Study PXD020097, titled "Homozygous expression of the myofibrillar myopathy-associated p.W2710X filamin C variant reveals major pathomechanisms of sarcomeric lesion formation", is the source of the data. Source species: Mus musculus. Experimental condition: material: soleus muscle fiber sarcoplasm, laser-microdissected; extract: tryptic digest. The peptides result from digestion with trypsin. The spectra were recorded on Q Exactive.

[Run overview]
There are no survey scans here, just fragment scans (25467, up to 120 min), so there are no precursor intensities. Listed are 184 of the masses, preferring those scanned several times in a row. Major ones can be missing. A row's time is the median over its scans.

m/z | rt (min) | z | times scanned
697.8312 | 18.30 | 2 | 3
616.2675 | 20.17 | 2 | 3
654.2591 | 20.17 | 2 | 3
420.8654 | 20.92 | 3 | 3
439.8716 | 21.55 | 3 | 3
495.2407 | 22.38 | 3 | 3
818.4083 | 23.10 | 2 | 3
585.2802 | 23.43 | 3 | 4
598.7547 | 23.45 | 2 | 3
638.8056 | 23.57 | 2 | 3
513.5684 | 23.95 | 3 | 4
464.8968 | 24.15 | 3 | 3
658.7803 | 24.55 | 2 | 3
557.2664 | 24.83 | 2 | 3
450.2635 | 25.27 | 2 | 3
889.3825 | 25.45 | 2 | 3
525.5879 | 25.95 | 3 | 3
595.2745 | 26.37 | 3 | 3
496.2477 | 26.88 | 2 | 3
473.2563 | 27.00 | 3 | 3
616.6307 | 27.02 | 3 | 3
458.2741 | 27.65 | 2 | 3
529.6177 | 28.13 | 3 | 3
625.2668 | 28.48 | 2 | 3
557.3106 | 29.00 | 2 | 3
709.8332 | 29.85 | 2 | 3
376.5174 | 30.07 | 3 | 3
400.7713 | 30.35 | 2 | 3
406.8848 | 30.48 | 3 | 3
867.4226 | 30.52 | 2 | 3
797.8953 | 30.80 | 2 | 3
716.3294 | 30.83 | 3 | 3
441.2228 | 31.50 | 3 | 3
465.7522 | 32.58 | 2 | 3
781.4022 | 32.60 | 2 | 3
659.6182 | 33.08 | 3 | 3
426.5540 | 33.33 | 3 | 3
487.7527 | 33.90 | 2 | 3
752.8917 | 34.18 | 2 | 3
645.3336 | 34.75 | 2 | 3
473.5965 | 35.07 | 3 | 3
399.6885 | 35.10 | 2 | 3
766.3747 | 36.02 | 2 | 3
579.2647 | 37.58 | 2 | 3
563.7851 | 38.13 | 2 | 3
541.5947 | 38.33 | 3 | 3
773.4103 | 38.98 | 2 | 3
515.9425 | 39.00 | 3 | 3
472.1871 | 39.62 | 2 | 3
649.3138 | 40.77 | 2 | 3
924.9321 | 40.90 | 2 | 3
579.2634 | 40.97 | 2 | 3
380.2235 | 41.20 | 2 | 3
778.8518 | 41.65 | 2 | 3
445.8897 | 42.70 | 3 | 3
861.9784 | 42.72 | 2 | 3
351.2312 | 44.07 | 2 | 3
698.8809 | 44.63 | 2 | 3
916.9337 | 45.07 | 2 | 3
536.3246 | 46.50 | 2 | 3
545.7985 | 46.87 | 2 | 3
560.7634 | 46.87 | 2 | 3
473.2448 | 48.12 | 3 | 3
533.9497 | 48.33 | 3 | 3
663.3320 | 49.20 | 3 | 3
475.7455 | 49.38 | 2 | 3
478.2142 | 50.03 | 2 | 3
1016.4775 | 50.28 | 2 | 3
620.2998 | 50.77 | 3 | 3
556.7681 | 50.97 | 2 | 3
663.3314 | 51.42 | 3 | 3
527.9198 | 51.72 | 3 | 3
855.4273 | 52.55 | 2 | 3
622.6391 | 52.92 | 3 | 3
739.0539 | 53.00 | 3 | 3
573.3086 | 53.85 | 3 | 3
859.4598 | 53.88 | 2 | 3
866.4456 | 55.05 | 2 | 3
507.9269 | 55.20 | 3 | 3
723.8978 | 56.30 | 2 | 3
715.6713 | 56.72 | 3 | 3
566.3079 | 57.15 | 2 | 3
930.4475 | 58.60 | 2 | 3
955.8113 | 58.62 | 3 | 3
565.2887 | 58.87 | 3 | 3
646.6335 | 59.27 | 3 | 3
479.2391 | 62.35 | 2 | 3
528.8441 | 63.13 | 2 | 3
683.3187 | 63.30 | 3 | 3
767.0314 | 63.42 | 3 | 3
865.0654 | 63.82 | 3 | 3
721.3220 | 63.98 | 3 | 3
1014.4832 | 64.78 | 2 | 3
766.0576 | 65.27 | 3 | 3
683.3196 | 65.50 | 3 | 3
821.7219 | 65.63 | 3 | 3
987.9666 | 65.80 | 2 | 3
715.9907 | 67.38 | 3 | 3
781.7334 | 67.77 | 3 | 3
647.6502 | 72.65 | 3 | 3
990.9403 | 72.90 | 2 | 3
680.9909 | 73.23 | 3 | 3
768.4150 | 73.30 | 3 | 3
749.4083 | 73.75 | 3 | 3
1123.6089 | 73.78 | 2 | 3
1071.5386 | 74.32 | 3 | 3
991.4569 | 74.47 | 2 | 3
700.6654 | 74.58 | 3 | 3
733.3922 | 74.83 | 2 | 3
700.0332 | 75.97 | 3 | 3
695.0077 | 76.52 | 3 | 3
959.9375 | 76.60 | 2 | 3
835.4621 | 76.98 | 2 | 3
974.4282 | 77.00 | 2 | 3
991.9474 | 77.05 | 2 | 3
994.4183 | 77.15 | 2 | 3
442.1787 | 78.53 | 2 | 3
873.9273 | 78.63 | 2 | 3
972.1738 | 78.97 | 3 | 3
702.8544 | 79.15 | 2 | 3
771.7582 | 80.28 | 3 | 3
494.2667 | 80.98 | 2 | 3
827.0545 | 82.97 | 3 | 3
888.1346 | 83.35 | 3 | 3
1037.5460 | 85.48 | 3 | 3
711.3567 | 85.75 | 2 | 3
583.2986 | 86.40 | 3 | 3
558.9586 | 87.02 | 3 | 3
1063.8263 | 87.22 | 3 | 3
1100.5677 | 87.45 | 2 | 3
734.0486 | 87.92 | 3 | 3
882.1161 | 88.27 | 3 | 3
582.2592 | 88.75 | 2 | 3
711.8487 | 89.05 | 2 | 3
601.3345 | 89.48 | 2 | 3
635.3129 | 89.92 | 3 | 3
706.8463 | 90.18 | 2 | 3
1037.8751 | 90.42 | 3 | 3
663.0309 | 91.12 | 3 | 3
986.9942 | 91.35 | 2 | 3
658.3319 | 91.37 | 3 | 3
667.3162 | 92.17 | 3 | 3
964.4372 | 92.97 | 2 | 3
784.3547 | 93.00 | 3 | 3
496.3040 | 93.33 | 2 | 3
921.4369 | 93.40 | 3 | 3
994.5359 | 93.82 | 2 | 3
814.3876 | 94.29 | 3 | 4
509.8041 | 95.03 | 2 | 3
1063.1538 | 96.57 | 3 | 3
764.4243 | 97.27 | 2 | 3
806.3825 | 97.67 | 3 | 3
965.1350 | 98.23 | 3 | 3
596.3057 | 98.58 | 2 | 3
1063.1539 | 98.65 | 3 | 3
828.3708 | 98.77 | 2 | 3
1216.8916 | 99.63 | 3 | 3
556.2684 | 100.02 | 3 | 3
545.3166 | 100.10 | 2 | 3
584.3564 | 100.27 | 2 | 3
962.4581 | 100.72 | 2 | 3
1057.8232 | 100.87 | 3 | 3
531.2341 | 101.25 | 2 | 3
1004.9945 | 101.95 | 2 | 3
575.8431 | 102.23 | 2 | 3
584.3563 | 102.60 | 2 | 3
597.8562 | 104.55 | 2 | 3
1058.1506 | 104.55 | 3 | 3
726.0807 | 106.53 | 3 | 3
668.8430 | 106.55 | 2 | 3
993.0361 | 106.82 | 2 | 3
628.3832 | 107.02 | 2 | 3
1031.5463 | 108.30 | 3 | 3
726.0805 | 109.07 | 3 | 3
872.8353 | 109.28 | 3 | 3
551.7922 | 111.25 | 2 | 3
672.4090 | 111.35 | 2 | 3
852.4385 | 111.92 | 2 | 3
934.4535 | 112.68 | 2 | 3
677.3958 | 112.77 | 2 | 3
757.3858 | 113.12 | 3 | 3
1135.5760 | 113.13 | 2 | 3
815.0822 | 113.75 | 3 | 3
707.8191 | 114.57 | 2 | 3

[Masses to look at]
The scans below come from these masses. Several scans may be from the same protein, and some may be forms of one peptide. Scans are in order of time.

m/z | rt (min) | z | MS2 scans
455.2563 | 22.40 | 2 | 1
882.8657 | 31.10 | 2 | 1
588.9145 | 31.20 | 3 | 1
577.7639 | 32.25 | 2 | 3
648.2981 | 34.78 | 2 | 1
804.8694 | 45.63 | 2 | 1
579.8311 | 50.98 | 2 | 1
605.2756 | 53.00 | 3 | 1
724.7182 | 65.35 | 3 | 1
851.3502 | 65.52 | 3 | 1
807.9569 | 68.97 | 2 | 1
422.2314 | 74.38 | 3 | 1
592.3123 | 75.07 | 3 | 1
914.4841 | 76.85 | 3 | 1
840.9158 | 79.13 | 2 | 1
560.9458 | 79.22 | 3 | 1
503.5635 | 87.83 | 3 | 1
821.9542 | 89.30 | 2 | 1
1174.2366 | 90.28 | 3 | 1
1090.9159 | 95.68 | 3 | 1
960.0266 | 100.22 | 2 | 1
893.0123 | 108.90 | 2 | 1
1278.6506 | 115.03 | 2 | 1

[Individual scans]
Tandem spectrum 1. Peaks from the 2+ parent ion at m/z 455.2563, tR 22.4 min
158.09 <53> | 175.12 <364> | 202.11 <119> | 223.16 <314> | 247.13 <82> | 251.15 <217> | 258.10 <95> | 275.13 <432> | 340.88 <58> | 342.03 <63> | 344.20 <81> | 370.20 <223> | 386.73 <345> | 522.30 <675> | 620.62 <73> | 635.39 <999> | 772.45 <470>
Labelled peaks: 175.12 is y1, 522.30 is y4, 635.39 is y5, 772.45 is y6, 386.73 is y6^2+, 275.13 is b2, 158.09 is y1-NH3, 370.20 is b3-H2O, 247.13 is a2, 223.16 is int HI-CO, 251.15 is int HI
Peptide call: HHITFVR
Conf.: 99%
Protein: Titin (Ttn, A2ASS6)

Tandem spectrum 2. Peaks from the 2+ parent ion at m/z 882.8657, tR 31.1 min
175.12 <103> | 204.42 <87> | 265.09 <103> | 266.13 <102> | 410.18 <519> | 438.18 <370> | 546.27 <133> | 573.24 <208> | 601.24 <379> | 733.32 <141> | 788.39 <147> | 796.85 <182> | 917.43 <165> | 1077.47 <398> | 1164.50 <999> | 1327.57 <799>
Labelled peaks: 175.12 is y1, 546.27 is y5, 788.39 is y7, 917.43 is y8, 1077.47 is y9, 1164.50 is y10, 1327.57 is y11, 796.85 is y14^2+, 438.18 is b5, 601.24 is b6, 410.18 is a5, 573.24 is a6, 266.13 is int AGH
Peptide call: GDAGHYSC[+57.0215]EIENEAGR
Conf.: 99%
Protein: Titin (Ttn, A2ASS6)

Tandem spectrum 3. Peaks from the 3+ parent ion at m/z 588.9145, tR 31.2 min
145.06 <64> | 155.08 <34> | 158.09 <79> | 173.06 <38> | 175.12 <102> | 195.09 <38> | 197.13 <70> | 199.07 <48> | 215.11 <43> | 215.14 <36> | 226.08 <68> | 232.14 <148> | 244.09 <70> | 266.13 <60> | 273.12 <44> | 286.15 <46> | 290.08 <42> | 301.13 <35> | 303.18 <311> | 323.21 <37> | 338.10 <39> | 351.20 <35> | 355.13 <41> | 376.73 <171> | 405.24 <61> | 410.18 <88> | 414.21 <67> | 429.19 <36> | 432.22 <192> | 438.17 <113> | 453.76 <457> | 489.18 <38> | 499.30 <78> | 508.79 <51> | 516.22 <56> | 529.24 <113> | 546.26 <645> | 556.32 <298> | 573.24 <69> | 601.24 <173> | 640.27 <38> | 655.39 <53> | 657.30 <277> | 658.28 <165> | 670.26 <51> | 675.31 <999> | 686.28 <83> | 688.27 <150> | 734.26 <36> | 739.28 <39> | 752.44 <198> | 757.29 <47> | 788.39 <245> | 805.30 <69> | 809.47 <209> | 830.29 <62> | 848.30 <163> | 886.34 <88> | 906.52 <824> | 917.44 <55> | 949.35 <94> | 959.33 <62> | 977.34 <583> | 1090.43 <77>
Same neutral mass as scan 2, at another charge and at about the same time. Shared peaks include scan 2's b5, b6, y1, y5, y7 and y8.
Labelled peaks: 175.12 is y1, 232.14 is y2, 303.18 is y3, 432.22 is y4, 546.26 is y5, 675.31 is y6, 788.39 is y7, 917.44 is y8, 173.06 is b2, 244.09 is b3, 438.17 is b5, 601.24 is b6, 688.27 is b7, 848.30 is b8, 977.34 is b9, 489.18 is b9^2+, 1090.43 is b10, 158.09 is y1-NH3, 215.11 is y2-NH3, 286.15 is y3-NH3, 414.21 is y4-H2O, 529.24 is y5-NH3, 657.30 is y6-H2O, 658.28 is y6-NH3, 226.08 is b3-H2O, 670.26 is b7-H2O, 830.29 is b8-H2O, 959.33 is b9-H2O, 145.06 is a2, 410.18 is a5, 573.24 is a6, 949.35 is a9, 195.09 is int GH, 266.13 is int AGH, 290.08 is int C[+57.0215]E, 301.13 is int HY, 429.19 is int AGHY
Peptide call: GDAGHYSC[+57.0215]EIENEAGR
Conf.: 99%
Protein: Titin (Ttn, A2ASS6)
Likely interfering peptide: SGQPGPVGPAGVR, 2+, precursor 589.82. Ions: 273.12 is b3, 499.30 is y5, 556.32 is y6, 655.39 is y7, 752.44 is y8, 809.47 is y9, 906.52 is y10

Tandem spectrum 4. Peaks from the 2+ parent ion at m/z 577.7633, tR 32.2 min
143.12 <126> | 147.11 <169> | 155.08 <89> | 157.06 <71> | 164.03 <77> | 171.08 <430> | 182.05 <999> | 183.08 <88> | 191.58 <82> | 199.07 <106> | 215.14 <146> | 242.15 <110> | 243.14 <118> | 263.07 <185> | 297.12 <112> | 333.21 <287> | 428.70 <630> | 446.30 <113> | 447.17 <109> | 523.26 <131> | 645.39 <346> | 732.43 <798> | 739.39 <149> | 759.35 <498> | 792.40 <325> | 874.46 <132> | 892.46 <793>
Labelled peaks: 147.11 is y1, 333.21 is y3, 446.30 is y4, 645.39 is y6, 732.43 is y7, 892.46 is y8, 263.07 is b2, 874.46 is y8-H2O, 199.07 is b2-CH4SO, 447.17 is int C[+57.0215]SAQ
Peptide call: DM[+15.9949]C[+57.0215]SAQLSVK
Conf.: 99%
Protein: Titin (Ttn, A2ASS6)

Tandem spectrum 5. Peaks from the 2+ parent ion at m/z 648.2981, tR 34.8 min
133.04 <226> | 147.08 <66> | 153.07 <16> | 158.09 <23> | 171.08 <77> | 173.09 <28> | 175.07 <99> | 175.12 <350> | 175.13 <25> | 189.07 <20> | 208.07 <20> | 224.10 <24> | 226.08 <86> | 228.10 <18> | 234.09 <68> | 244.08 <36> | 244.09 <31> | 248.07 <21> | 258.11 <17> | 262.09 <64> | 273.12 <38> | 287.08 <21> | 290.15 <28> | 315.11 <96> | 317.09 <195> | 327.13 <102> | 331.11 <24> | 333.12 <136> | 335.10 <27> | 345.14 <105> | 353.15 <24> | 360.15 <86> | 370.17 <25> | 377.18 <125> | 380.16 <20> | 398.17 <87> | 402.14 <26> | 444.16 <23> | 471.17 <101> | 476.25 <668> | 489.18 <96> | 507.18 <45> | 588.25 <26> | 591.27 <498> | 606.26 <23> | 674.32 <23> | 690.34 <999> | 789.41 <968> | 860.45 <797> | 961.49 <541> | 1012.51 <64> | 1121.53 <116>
Labelled peaks: 175.12 is y1, 290.15 is y2, 377.18 is y3, 476.25 is y4, 591.27 is y5, 690.34 is y6, 789.41 is y7, 860.45 is y8, 961.49 is y9, 1121.53 is y10, 175.07 is b2, 335.10 is b3, 507.18 is b5, 606.26 is b6, 158.09 is y1-NH3, 273.12 is y2-NH3, 360.15 is y3-NH3, 317.09 is b3-H2O, 489.18 is b5-H2O, 588.25 is b6-H2O, 147.08 is a2, 173.09 is int TA, 234.09 is int C[+57.0215]T-CO, 244.08 is int C[+57.0215]T-H2O, 248.07 is int SC[+57.0215], 262.09 is int C[+57.0215]T, 315.11 is int C[+57.0215]TA-H2O, 333.12 is int C[+57.0215]TA, 133.04 is immonium C(cam)
Peptide call: SSC[+57.0215]TAVVDVSDR
Conf.: 99%
Protein: Titin (Ttn, A2ASS6)

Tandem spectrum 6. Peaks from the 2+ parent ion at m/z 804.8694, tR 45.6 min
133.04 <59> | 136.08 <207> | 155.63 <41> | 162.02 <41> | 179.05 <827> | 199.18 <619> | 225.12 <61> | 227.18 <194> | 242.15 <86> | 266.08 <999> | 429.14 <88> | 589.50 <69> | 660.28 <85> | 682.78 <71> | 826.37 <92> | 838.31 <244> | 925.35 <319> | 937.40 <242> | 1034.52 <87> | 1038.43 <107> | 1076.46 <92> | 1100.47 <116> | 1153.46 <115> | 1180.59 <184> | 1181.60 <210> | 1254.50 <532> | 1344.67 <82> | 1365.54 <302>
Labelled peaks: 179.05 is y1, 266.08 is y2, 429.14 is y3, 838.31 is y7, 925.35 is y8, 1038.43 is y9, 1153.46 is y10, 1254.50 is y11, 227.18 is b2, 1180.59 is b11, 1365.54 is y12-NH3, 682.78 is y12-H2O^2+, 1034.52 is b10-H2O, 199.18 is a2, 242.15 is int LQ, 133.04 is immonium C(cam), 136.08 is immonium Y, 1181.60 is b11 isotope
Peptide call: ILQTDLSHSGQYSC[+57.0215]
Conf.: 99%
Protein: Titin (Ttn, A2ASS6)

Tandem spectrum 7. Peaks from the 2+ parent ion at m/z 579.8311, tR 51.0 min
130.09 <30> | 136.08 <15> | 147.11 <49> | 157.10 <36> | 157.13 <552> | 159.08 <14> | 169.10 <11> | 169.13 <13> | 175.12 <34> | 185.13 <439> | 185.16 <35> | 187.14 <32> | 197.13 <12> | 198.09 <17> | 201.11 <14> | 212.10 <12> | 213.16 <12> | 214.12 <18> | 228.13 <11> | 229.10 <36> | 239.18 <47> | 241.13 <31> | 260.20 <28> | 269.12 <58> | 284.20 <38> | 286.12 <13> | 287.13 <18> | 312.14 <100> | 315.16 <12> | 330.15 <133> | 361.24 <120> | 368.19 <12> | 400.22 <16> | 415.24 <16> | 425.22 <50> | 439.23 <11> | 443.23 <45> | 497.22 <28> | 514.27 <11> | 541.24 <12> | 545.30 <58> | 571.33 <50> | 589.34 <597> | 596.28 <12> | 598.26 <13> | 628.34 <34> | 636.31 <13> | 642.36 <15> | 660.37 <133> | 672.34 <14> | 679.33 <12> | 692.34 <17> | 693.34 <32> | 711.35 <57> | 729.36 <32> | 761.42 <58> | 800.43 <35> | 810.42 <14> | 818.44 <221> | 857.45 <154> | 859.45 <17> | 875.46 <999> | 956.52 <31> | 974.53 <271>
Labelled peaks: 147.11 is y1, 260.20 is y2, 361.24 is y3, 589.34 is y5, 660.37 is y6, 761.42 is y7, 818.44 is y8, 875.46 is y9, 974.53 is y10, 185.13 is b2, 284.20 is b3, 130.09 is y1-NH3, 642.36 is y6-H2O, 800.43 is y8-H2O, 857.45 is y9-H2O, 956.52 is y10-H2O, 157.13 is a2, 157.10 is int VG, 159.08 is int GT, 169.10 is int AP, 185.16 is int LV-CO, 201.11 is int PM-CO, 213.16 is int LV, 214.12 is int VGG, 229.10 is int PM, 287.13 is int GGTA, 312.14 is int PMT-H2O, 315.16 is int VGGT, 330.15 is int PMT, 443.23 is int PMTI
Peptide call: ALVGGTAPMTIK
Conf.: 99%
Protein: Titin (Ttn, A2ASS6)

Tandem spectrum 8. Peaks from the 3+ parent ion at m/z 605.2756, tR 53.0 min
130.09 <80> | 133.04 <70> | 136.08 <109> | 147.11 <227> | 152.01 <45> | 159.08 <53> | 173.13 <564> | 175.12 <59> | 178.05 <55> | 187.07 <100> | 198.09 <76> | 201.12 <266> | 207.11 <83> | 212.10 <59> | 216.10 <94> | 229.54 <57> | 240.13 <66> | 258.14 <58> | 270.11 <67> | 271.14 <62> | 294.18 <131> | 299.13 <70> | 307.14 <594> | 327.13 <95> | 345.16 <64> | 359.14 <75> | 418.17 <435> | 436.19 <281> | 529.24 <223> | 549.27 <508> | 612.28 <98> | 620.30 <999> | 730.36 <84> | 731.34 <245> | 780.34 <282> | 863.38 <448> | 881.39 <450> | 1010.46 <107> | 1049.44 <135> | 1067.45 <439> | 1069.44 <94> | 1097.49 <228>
Labelled peaks: 147.11 is y1, 307.14 is y2, 436.19 is y3, 549.27 is y4, 620.30 is y5, 780.34 is y6, 881.39 is y7, 1067.45 is y9, 216.10 is b3, 130.09 is y1-NH3, 418.17 is y3-H2O, 1049.44 is y9-H2O, 198.09 is b3-H2O, 529.24 is b6-H2O, 159.08 is int GE-CO, 173.13 is int TV-CO, 187.07 is int GE, 201.12 is int TV, 240.13 is int TVG-H2O, 258.14 is int TVG, 345.16 is int C[+57.0215]AL, 133.04 is immonium C(cam)
Peptide call: AGSMTVTVGETC[+57.0215]ALEC[+57.0215]K
Conf.: 99%
Protein: Titin (Ttn, A2ASS6)

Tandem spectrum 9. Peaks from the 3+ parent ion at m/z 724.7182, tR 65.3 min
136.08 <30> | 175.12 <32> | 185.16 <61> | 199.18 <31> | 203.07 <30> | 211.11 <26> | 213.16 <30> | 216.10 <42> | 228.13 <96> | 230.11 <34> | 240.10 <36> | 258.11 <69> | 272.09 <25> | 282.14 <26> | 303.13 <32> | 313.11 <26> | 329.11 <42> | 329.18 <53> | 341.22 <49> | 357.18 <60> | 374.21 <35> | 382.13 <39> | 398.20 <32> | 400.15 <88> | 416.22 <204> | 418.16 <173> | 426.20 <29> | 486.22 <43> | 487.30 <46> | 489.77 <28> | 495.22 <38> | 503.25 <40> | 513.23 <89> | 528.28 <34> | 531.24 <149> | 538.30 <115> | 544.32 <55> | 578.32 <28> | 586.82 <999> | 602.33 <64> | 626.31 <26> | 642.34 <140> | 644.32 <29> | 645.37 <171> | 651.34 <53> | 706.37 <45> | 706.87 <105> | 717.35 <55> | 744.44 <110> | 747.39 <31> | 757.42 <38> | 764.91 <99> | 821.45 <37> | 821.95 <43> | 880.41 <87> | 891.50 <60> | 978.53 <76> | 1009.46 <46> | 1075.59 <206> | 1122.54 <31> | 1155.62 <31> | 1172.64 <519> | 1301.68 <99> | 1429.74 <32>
Labelled peaks: 175.12 is y1, 416.22 is y4, 544.32 is y5, 645.37 is y6, 744.44 is y7, 891.50 is y8, 978.53 is y9, 489.77 is y9^2+, 1075.59 is y10, 538.30 is y10^2+, 1172.64 is y11, 586.82 is y11^2+, 1301.68 is y12, 651.34 is y12^2+, 1429.74 is y13, 764.91 is y14^2+, 821.45 is y15^2+, 203.07 is b2, 418.16 is b5, 531.24 is b6, 644.32 is b7, 1155.62 is y11-NH3, 642.34 is y12-H2O^2+, 706.37 is y13-H2O^2+, 706.87 is y13-NH3^2+, 272.09 is b3-H2O, 329.11 is b4-H2O, 400.15 is b5-H2O, 513.23 is b6-H2O, 626.31 is b7-H2O, 503.25 is a6, 185.16 is int IV-CO, 213.16 is int IV, 216.10 is int SGA, 228.13 is int VQ, 230.11 is int QE-CO, 240.10 is int QE-H2O, 258.11 is int QE, 282.14 is int PPS, 303.13 is int SSGA, 329.18 is int SGAL, 341.22 is int IVQ, 357.18 is int VQE, 528.28 is int PPSFV, 821.95 is y15^2+ isotope
Peptide call: DSSGALIVQEPPSFVTKPGSR
Conf.: 99%
Protein: Titin (Ttn, A2ASS6)

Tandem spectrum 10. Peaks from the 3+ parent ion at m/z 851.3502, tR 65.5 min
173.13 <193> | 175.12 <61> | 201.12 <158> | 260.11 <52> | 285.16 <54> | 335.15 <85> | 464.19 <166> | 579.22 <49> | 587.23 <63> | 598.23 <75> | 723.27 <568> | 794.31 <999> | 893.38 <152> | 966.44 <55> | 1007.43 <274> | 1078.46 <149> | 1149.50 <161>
Labelled peaks: 175.12 is y1, 335.15 is y2, 464.19 is y3, 579.22 is y4, 723.27 is y6, 794.31 is y7, 893.38 is y8, 1007.43 is y9, 1078.46 is y10, 1149.50 is y11, 201.12 is b2, 587.23 is b6-H2O, 173.13 is a2, 260.11 is int C[+57.0215]V, 285.16 is int ANV
Peptide call: SLDSSDMGSYTC[+57.0215]VAANVAGSDEC[+57.0215]R
Conf.: 90%
Protein: Titin (Ttn, A2ASS6)

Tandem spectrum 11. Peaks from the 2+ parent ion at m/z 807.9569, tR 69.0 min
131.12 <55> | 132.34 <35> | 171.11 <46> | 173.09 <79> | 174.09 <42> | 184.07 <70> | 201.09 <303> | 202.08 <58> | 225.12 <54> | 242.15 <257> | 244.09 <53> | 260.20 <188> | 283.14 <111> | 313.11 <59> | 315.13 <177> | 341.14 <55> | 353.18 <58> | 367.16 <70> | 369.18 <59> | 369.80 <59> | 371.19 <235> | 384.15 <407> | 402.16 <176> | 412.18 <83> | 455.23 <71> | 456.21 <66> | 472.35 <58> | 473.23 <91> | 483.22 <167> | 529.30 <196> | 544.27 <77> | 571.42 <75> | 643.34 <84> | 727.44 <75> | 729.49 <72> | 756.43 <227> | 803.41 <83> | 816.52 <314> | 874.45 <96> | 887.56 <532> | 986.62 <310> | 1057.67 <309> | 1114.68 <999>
Labelled peaks: 260.20 is y2, 472.35 is y4, 571.42 is y5, 729.49 is y7, 816.52 is y8, 887.56 is y9, 986.62 is y10, 1057.67 is y11, 1114.68 is y12, 201.09 is b2, 315.13 is b3, 402.16 is b4, 384.15 is b4-H2O, 483.22 is b5-H2O, 173.09 is a2, 171.11 is int AV, 174.09 is int NS-CO, 184.07 is int NS-H2O, 202.08 is int NS, 242.15 is int AVA, 244.09 is int EN
Peptide call: AENSVGAVASSAVLVIK
Conf.: 99%
Protein: Titin (Ttn, A2ASS6)

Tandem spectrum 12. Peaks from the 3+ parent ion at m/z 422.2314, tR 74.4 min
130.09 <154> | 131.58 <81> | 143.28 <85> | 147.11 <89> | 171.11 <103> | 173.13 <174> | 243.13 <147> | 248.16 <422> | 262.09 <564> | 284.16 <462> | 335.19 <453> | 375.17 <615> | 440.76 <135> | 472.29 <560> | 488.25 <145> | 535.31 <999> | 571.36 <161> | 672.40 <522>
Labelled peaks: 147.11 is y1, 248.16 is y2, 335.19 is y3, 535.31 is y5, 262.09 is b2, 375.17 is b3, 488.25 is b4, 130.09 is y1-NH3, 243.13 is int LE
Peptide call: TC[+57.0215]ILEILSSTK
Conf.: 99%
Protein: Titin (Ttn, A2ASS6)

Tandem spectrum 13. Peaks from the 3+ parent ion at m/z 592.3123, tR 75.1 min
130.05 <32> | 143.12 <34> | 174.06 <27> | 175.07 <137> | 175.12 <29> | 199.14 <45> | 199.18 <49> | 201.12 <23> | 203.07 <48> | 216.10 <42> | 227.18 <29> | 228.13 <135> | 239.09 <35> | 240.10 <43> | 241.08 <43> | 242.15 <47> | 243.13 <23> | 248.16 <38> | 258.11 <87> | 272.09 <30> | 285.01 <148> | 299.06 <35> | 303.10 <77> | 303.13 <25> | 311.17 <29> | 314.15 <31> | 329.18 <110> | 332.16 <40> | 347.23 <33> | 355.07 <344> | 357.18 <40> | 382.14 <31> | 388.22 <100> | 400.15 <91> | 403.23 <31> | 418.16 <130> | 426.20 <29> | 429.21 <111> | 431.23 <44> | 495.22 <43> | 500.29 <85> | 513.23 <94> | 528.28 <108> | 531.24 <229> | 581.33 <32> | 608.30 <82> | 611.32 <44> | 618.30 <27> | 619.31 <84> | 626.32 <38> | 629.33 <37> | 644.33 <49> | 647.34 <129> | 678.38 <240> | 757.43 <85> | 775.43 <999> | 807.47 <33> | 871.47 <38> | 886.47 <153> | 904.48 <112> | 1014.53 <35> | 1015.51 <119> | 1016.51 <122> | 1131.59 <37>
Relative to scan 9, the neutral mass is about 397.22 Da lighter. Shared peaks include scan 9's b2, b5, b6 and b7. Shifted by that mass, divided by the ion's charge: that scan's y7 to 347.23 (y3 here), y9 to 581.33 (y5 here), y10 to 678.38 (y6 here), y11 to 775.43 (y7 here), y11^2+ to 388.22 (y7^2+ here).
Labelled peaks: 248.16 is y2, 347.23 is y3, 581.33 is y5, 678.38 is y6, 775.43 is y7, 388.22 is y7^2+, 904.48 is y8, 203.07 is b2, 418.16 is b5, 531.24 is b6, 644.33 is b7, 757.43 is y7-H2O, 886.47 is y8-H2O, 1014.53 is y9-H2O, 1015.51 is y9-NH3, 272.09 is b3-H2O, 400.15 is b5-H2O, 513.23 is b6-H2O, 626.32 is b7-H2O, 175.07 is a2, 199.18 is int LI-CO, 201.12 is int VT, 216.10 is int SGA, 227.18 is int LI, 228.13 is int VQ, 240.10 is int QE-H2O, 242.15 is int GAL, 258.11 is int QE, 303.13 is int SSGA, 314.15 is int PSF-H2O, 329.18 is int SGAL, 332.16 is int PSF, 357.18 is int VQE, 429.21 is int PPSF, 431.23 is int PSFV, 528.28 is int PPSFV, 629.33 is int PPSFVT, 1016.51 is y9-NH3 isotope
Peptide call: DSSGALIVQEPPSFVTK
Conf.: 99%
Protein: Titin (Ttn, A2ASS6)

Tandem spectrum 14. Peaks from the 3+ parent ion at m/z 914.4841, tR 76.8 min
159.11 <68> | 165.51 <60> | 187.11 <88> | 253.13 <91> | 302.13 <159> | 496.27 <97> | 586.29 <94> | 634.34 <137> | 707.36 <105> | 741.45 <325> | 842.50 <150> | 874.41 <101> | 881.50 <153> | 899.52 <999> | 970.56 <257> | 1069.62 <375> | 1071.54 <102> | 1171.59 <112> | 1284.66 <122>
Labelled peaks: 741.45 is y6, 842.50 is y7, 899.52 is y8, 970.56 is y9, 1069.62 is y10, 187.11 is b2, 302.13 is b3, 874.41 is b8, 586.29 is b11^2+, 1284.66 is b12, 707.36 is b13^2+, 881.50 is y8-H2O, 159.11 is a2, 496.27 is int PELK[+27.9949]
Peptide call: SVDVTEKDPVTLEC[+57.0215]VVAGTPELK[+27.9949]VK
Conf.: 40%
Protein: Titin (Ttn, A2ASS6), if the peptide is right

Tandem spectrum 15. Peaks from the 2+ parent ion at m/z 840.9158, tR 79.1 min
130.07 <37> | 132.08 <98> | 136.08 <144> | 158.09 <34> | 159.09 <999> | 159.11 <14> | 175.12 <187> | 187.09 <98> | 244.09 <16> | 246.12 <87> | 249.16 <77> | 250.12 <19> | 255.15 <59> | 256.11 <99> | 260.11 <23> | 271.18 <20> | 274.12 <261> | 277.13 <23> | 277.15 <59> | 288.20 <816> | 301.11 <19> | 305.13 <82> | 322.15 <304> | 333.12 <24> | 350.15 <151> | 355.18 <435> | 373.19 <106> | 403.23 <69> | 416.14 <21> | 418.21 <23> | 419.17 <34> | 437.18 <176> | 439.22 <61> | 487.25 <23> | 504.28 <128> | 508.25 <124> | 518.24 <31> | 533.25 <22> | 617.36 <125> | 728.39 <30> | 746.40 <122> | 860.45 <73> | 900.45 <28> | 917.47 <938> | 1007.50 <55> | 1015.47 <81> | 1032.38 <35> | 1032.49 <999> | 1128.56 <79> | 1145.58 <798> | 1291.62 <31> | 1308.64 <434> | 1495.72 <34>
Labelled peaks: 175.12 is y1, 288.20 is y2, 403.23 is y3, 504.28 is y4, 617.36 is y5, 746.40 is y6, 860.45 is y7, 917.47 is y8, 1032.49 is y9, 1145.58 is y10, 1308.64 is y11, 373.19 is b3, 158.09 is y1-NH3, 271.18 is y2-NH3, 487.25 is y4-NH3, 728.39 is y6-H2O, 900.45 is y8-NH3, 1015.47 is y9-NH3, 1291.62 is y11-NH3, 355.18 is b3-H2O, 518.24 is b4-H2O, 159.11 is a2, 244.09 is int NE, 246.12 is int SW-CO, 249.16 is int YL-CO, 256.11 is int SW-H2O, 274.12 is int SW, 277.15 is int YL, 301.11 is int GNE, 322.15 is int WY-CO, 350.15 is int WY, 416.14 is int DGNE, 419.17 is int SWY-H2O, 437.18 is int SWY, 136.08 is immonium Y, 159.09 is immonium W
Peptide call: VSWYLDGNEITDLR
Conf.: 99%
Protein: Titin (Ttn, A2ASS6)

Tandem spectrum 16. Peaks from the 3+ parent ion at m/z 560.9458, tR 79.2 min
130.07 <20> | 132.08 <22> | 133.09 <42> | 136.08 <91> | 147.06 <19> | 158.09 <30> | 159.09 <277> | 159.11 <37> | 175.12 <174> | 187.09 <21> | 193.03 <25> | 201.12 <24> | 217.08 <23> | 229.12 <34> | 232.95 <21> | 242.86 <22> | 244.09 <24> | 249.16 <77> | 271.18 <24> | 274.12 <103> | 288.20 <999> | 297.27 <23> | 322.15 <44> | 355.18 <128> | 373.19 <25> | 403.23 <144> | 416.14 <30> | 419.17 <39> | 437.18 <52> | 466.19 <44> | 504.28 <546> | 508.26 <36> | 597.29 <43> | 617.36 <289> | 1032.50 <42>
The same neutral mass as scan 15, at another charge and at about the same time. Shared peaks include scan 15's b3, y1, y2, y3, y4, y5 and y9.
Labelled peaks: 175.12 is y1, 288.20 is y2, 403.23 is y3, 504.28 is y4, 617.36 is y5, 1032.50 is y9, 373.19 is b3, 158.09 is y1-NH3, 271.18 is y2-NH3, 355.18 is b3-H2O, 159.11 is a2, 201.12 is int LD-CO, 217.08 is int TD, 229.12 is int LD, 244.09 is int NE, 274.12 is int SW, 416.14 is int DGNE, 419.17 is int SWY-H2O, 437.18 is int SWY, 136.08 is immonium Y, 159.09 is immonium W
Peptide call: VSWYLDGNEITDLR
Conf.: 99%
Protein: Titin (Ttn, A2ASS6)

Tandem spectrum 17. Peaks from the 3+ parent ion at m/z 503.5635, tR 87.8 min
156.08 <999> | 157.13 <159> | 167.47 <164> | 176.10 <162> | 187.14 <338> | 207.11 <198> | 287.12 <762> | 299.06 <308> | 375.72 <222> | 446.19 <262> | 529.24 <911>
Labelled peaks: 156.08 is y1, 287.12 is y2, 529.24 is y4
Peptide call: MSFEDSVAILEMH
Conf.: 85%
Protein: Titin (Ttn, A2ASS6)

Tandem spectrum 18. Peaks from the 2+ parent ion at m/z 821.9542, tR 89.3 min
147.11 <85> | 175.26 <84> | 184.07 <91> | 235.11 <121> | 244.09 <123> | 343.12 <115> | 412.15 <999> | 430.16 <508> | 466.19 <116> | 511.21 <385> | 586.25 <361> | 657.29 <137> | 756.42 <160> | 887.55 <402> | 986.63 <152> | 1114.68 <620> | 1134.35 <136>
Labelled peaks: 147.11 is y1, 887.55 is y9, 986.63 is y10, 1114.68 is y12, 343.12 is b3, 430.16 is b4, 586.25 is b6, 657.29 is b7, 412.15 is b4-H2O, 511.21 is b5-H2O, 244.09 is int EN
Peptide call: [+27.9949]-AENSVGAVASSAVLVIK
Conf.: 40%
Protein: Titin (Ttn, A2ASS6), if the peptide is right

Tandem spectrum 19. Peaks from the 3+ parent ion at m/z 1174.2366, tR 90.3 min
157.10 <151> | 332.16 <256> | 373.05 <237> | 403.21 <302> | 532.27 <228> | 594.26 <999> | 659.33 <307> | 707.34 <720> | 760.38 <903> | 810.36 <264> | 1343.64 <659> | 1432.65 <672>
Labelled peaks: 403.21 is y3, 659.33 is y6, 760.38 is y7, 1432.65 is y12, 1343.64 is y25^2+, 332.16 is b3, 594.26 is b5, 707.34 is b6, 157.10 is a2
Peptide call: SPFFDIKPVSIDVIAGESADFEC[+57.0215]HVTGAQPMR
Conf.: 90%
Protein: Titin (Ttn, A2ASS6)

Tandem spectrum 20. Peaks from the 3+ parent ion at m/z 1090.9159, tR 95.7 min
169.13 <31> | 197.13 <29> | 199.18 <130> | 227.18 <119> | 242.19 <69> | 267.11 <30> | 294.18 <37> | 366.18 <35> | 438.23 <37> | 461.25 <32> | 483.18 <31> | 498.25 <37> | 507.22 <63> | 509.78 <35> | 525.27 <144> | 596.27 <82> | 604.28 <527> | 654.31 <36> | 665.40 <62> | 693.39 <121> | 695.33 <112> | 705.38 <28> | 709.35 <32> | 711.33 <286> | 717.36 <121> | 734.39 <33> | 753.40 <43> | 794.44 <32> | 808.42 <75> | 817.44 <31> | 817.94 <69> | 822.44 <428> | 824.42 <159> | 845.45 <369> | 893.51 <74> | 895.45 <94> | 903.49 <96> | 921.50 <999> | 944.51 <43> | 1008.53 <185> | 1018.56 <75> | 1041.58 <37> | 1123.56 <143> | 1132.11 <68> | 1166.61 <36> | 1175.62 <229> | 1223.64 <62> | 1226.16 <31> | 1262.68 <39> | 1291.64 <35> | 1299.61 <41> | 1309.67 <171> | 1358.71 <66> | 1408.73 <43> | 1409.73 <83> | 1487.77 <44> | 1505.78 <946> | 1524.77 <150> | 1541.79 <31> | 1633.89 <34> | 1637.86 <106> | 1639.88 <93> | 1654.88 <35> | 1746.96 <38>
Labelled peaks: 294.18 is y2, 438.23 is y4, 525.27 is y5, 654.31 is y6, 711.33 is y7, 824.42 is y8, 895.45 is y9, 1008.53 is y10, 1123.56 is y11, 1309.67 is y13, 1408.73 is y14, 1505.78 is y15, 753.40 is y15^2+, 1633.89 is y16, 817.44 is y16^2+, 1746.96 is y17, 1175.62 is y22^2+, 227.18 is b2, 693.39 is b6, 822.44 is b7, 921.50 is b8, 461.25 is b8^2+, 1018.56 is b9, 509.78 is b9^2+, 1262.68 is b11, 705.38 is b12^2+, 1524.77 is b13, 1637.86 is b14, 1132.11 is b20^2+, 1291.64 is y13-H2O, 1487.77 is y15-H2O, 1166.61 is y22-H2O^2+, 903.49 is b8-H2O, 199.18 is a2, 665.40 is a6, 794.44 is a7, 893.51 is a8, 169.13 is int VP-CO, 197.13 is int VP, 242.19 is int LK, 267.11 is int EH, 366.18 is int HEV, 483.18 is int SEHE, 498.25 is int PVSVD, 507.22 is int PFFD, 604.28 is int PPFFD, 717.36 is int PPFFDL
Peptide call: LILSEHEVPPFFDLKPVSVDLALGESGSFK
Conf.: 99%
Protein: Titin (Ttn, A2ASS6)

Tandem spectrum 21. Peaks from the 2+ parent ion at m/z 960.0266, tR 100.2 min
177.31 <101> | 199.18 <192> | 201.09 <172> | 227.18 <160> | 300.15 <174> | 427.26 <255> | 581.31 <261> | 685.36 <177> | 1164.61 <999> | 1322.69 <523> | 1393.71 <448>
Labelled peaks: 581.31 is y4, 1164.61 is y9, 1322.69 is y11, 1393.71 is y12, 227.18 is b2, 427.26 is b4, 199.18 is a2, 201.09 is int AE, 300.15 is int AEV, 685.36 is int PPFEIT
Peptide call: LLAEVAGTPPFEITWFK
Conf.: 90%
Protein: Titin (Ttn, A2ASS6)

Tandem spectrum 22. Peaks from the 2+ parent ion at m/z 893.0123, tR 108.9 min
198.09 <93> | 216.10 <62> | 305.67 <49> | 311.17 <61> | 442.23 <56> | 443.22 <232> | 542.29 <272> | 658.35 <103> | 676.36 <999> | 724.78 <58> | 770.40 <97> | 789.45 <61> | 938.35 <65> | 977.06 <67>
Labelled peaks: 676.36 is y6, 789.45 is y7, 216.10 is b2, 443.22 is b4, 542.29 is b5, 770.40 is b7, 658.35 is y6-H2O, 198.09 is b2-H2O, 311.17 is b3-H2O, 442.23 is int NVLD
Peptide call: [+57.0215]-ASINVLDLIIPPSFTK
Conf.: 40%
Protein: Titin (Ttn, A2ASS6), if the peptide is right

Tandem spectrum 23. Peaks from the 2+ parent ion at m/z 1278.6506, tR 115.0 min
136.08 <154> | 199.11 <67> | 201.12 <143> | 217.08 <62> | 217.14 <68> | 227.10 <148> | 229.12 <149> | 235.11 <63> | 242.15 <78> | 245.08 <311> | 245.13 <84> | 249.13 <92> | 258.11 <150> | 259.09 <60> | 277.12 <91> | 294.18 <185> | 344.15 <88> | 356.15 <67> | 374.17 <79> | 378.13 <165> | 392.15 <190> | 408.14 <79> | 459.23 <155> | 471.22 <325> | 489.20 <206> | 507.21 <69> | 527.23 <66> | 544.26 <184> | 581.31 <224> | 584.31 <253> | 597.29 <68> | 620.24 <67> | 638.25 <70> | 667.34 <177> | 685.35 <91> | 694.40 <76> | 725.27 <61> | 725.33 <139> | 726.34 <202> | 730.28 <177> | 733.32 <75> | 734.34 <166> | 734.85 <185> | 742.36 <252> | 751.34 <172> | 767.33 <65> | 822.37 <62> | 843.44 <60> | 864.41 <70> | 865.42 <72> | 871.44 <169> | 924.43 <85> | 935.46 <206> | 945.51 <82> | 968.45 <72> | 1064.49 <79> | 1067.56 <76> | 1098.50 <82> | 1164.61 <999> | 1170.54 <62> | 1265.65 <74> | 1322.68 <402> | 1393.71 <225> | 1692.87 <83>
Compared with scan 21, this peptide measures about 637.25 Da heavier. Shared peaks include scan 21's y4, y9, y11 and y12. Moved by the same mass: that scan's b2 to 864.41 (b7 here), b4 to 1064.49 (b9 here).
Labelled peaks: 294.18 is y2, 581.31 is y4, 694.40 is y5, 1067.56 is y8, 1164.61 is y9, 1265.65 is y10, 1322.68 is y11, 1393.71 is y12, 1692.87 is y15, 408.14 is b3, 507.21 is b4, 638.25 is b5, 751.34 is b6, 864.41 is b7, 935.46 is b8, 1064.49 is b9, 489.20 is b4-H2O, 620.24 is b5-H2O, 733.32 is b6-H2O, 374.17 is int PFE, 459.23 is int DVML, 471.22 is int PPFE, 584.31 is int PPFEI, 685.35 is int PPFEIT, 136.08 is immonium Y, 865.42 is b7 isotope
Peptide call: EYDVMLLAEVAGTPPFEITWFK
Conf.: 90%
Protein: Titin (Ttn, A2ASS6)

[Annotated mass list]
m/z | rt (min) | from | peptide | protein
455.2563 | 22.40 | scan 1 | HHITFVR | Ttn
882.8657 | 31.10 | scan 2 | GDAGHYSC[+57.0215]EIENEAGR | Ttn
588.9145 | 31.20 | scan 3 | GDAGHYSC[+57.0215]EIENEAGR | Ttn
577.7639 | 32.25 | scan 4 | DM[+15.9949]C[+57.0215]SAQLSVK | Ttn
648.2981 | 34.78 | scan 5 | SSC[+57.0215]TAVVDVSDR | Ttn
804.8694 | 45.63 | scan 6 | ILQTDLSHSGQYSC[+57.0215] | Ttn
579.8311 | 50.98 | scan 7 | ALVGGTAPMTIK | Ttn
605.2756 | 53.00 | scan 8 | AGSMTVTVGETC[+57.0215]ALEC[+57.0215]K | Ttn
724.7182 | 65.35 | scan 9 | DSSGALIVQEPPSFVTKPGSR | Ttn
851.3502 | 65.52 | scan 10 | SLDSSDMGSYTC[+57.0215]VAANVAGSDEC[+57.0215]R | Ttn
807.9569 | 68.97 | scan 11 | AENSVGAVASSAVLVIK | Ttn
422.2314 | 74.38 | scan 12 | TC[+57.0215]ILEILSSTK | Ttn
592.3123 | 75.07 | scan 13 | DSSGALIVQEPPSFVTK | Ttn
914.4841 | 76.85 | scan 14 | SVDVTEKDPVTLEC[+57.0215]VVAGTPELK[+27.9949]VK (only a guess) | Ttn, if the peptide is right
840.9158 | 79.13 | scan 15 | VSWYLDGNEITDLR | Ttn
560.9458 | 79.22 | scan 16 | VSWYLDGNEITDLR | Ttn
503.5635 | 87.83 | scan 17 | MSFEDSVAILEMH | Ttn
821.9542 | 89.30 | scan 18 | [+27.9949]-AENSVGAVASSAVLVIK (only a guess) | Ttn, if the peptide is right
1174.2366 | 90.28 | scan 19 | SPFFDIKPVSIDVIAGESADFEC[+57.0215]HVTGAQPMR | Ttn
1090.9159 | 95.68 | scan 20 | LILSEHEVPPFFDLKPVSVDLALGESGSFK | Ttn
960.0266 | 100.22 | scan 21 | LLAEVAGTPPFEITWFK | Ttn
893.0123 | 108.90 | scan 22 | [+57.0215]-ASINVLDLIIPPSFTK (only a guess) | Ttn, if the peptide is right
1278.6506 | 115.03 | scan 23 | EYDVMLLAEVAGTPPFEITWFK | Ttn

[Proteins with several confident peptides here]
- Scans 1, 2, 3, 4, 5, 6, 7, 8, 9, 10, 11, 12, 13, 15, 16, 17, 19, 20, 21 and 23: 18 peptides of Titin (Ttn, A2ASS6). These scans cover residues 5083-5103, 5295-5316, 5677-5688, 5781-5794, 6598-6614, 6673-6684, 6749-6772, 6928-6954, 7122-7135, 7158-7189, 7240-7249, 7579-7585, 7982-7998, 8091-8120 and 8242-8254 of its 35213 residues. Scans 14, 18 and 22 may belong here too.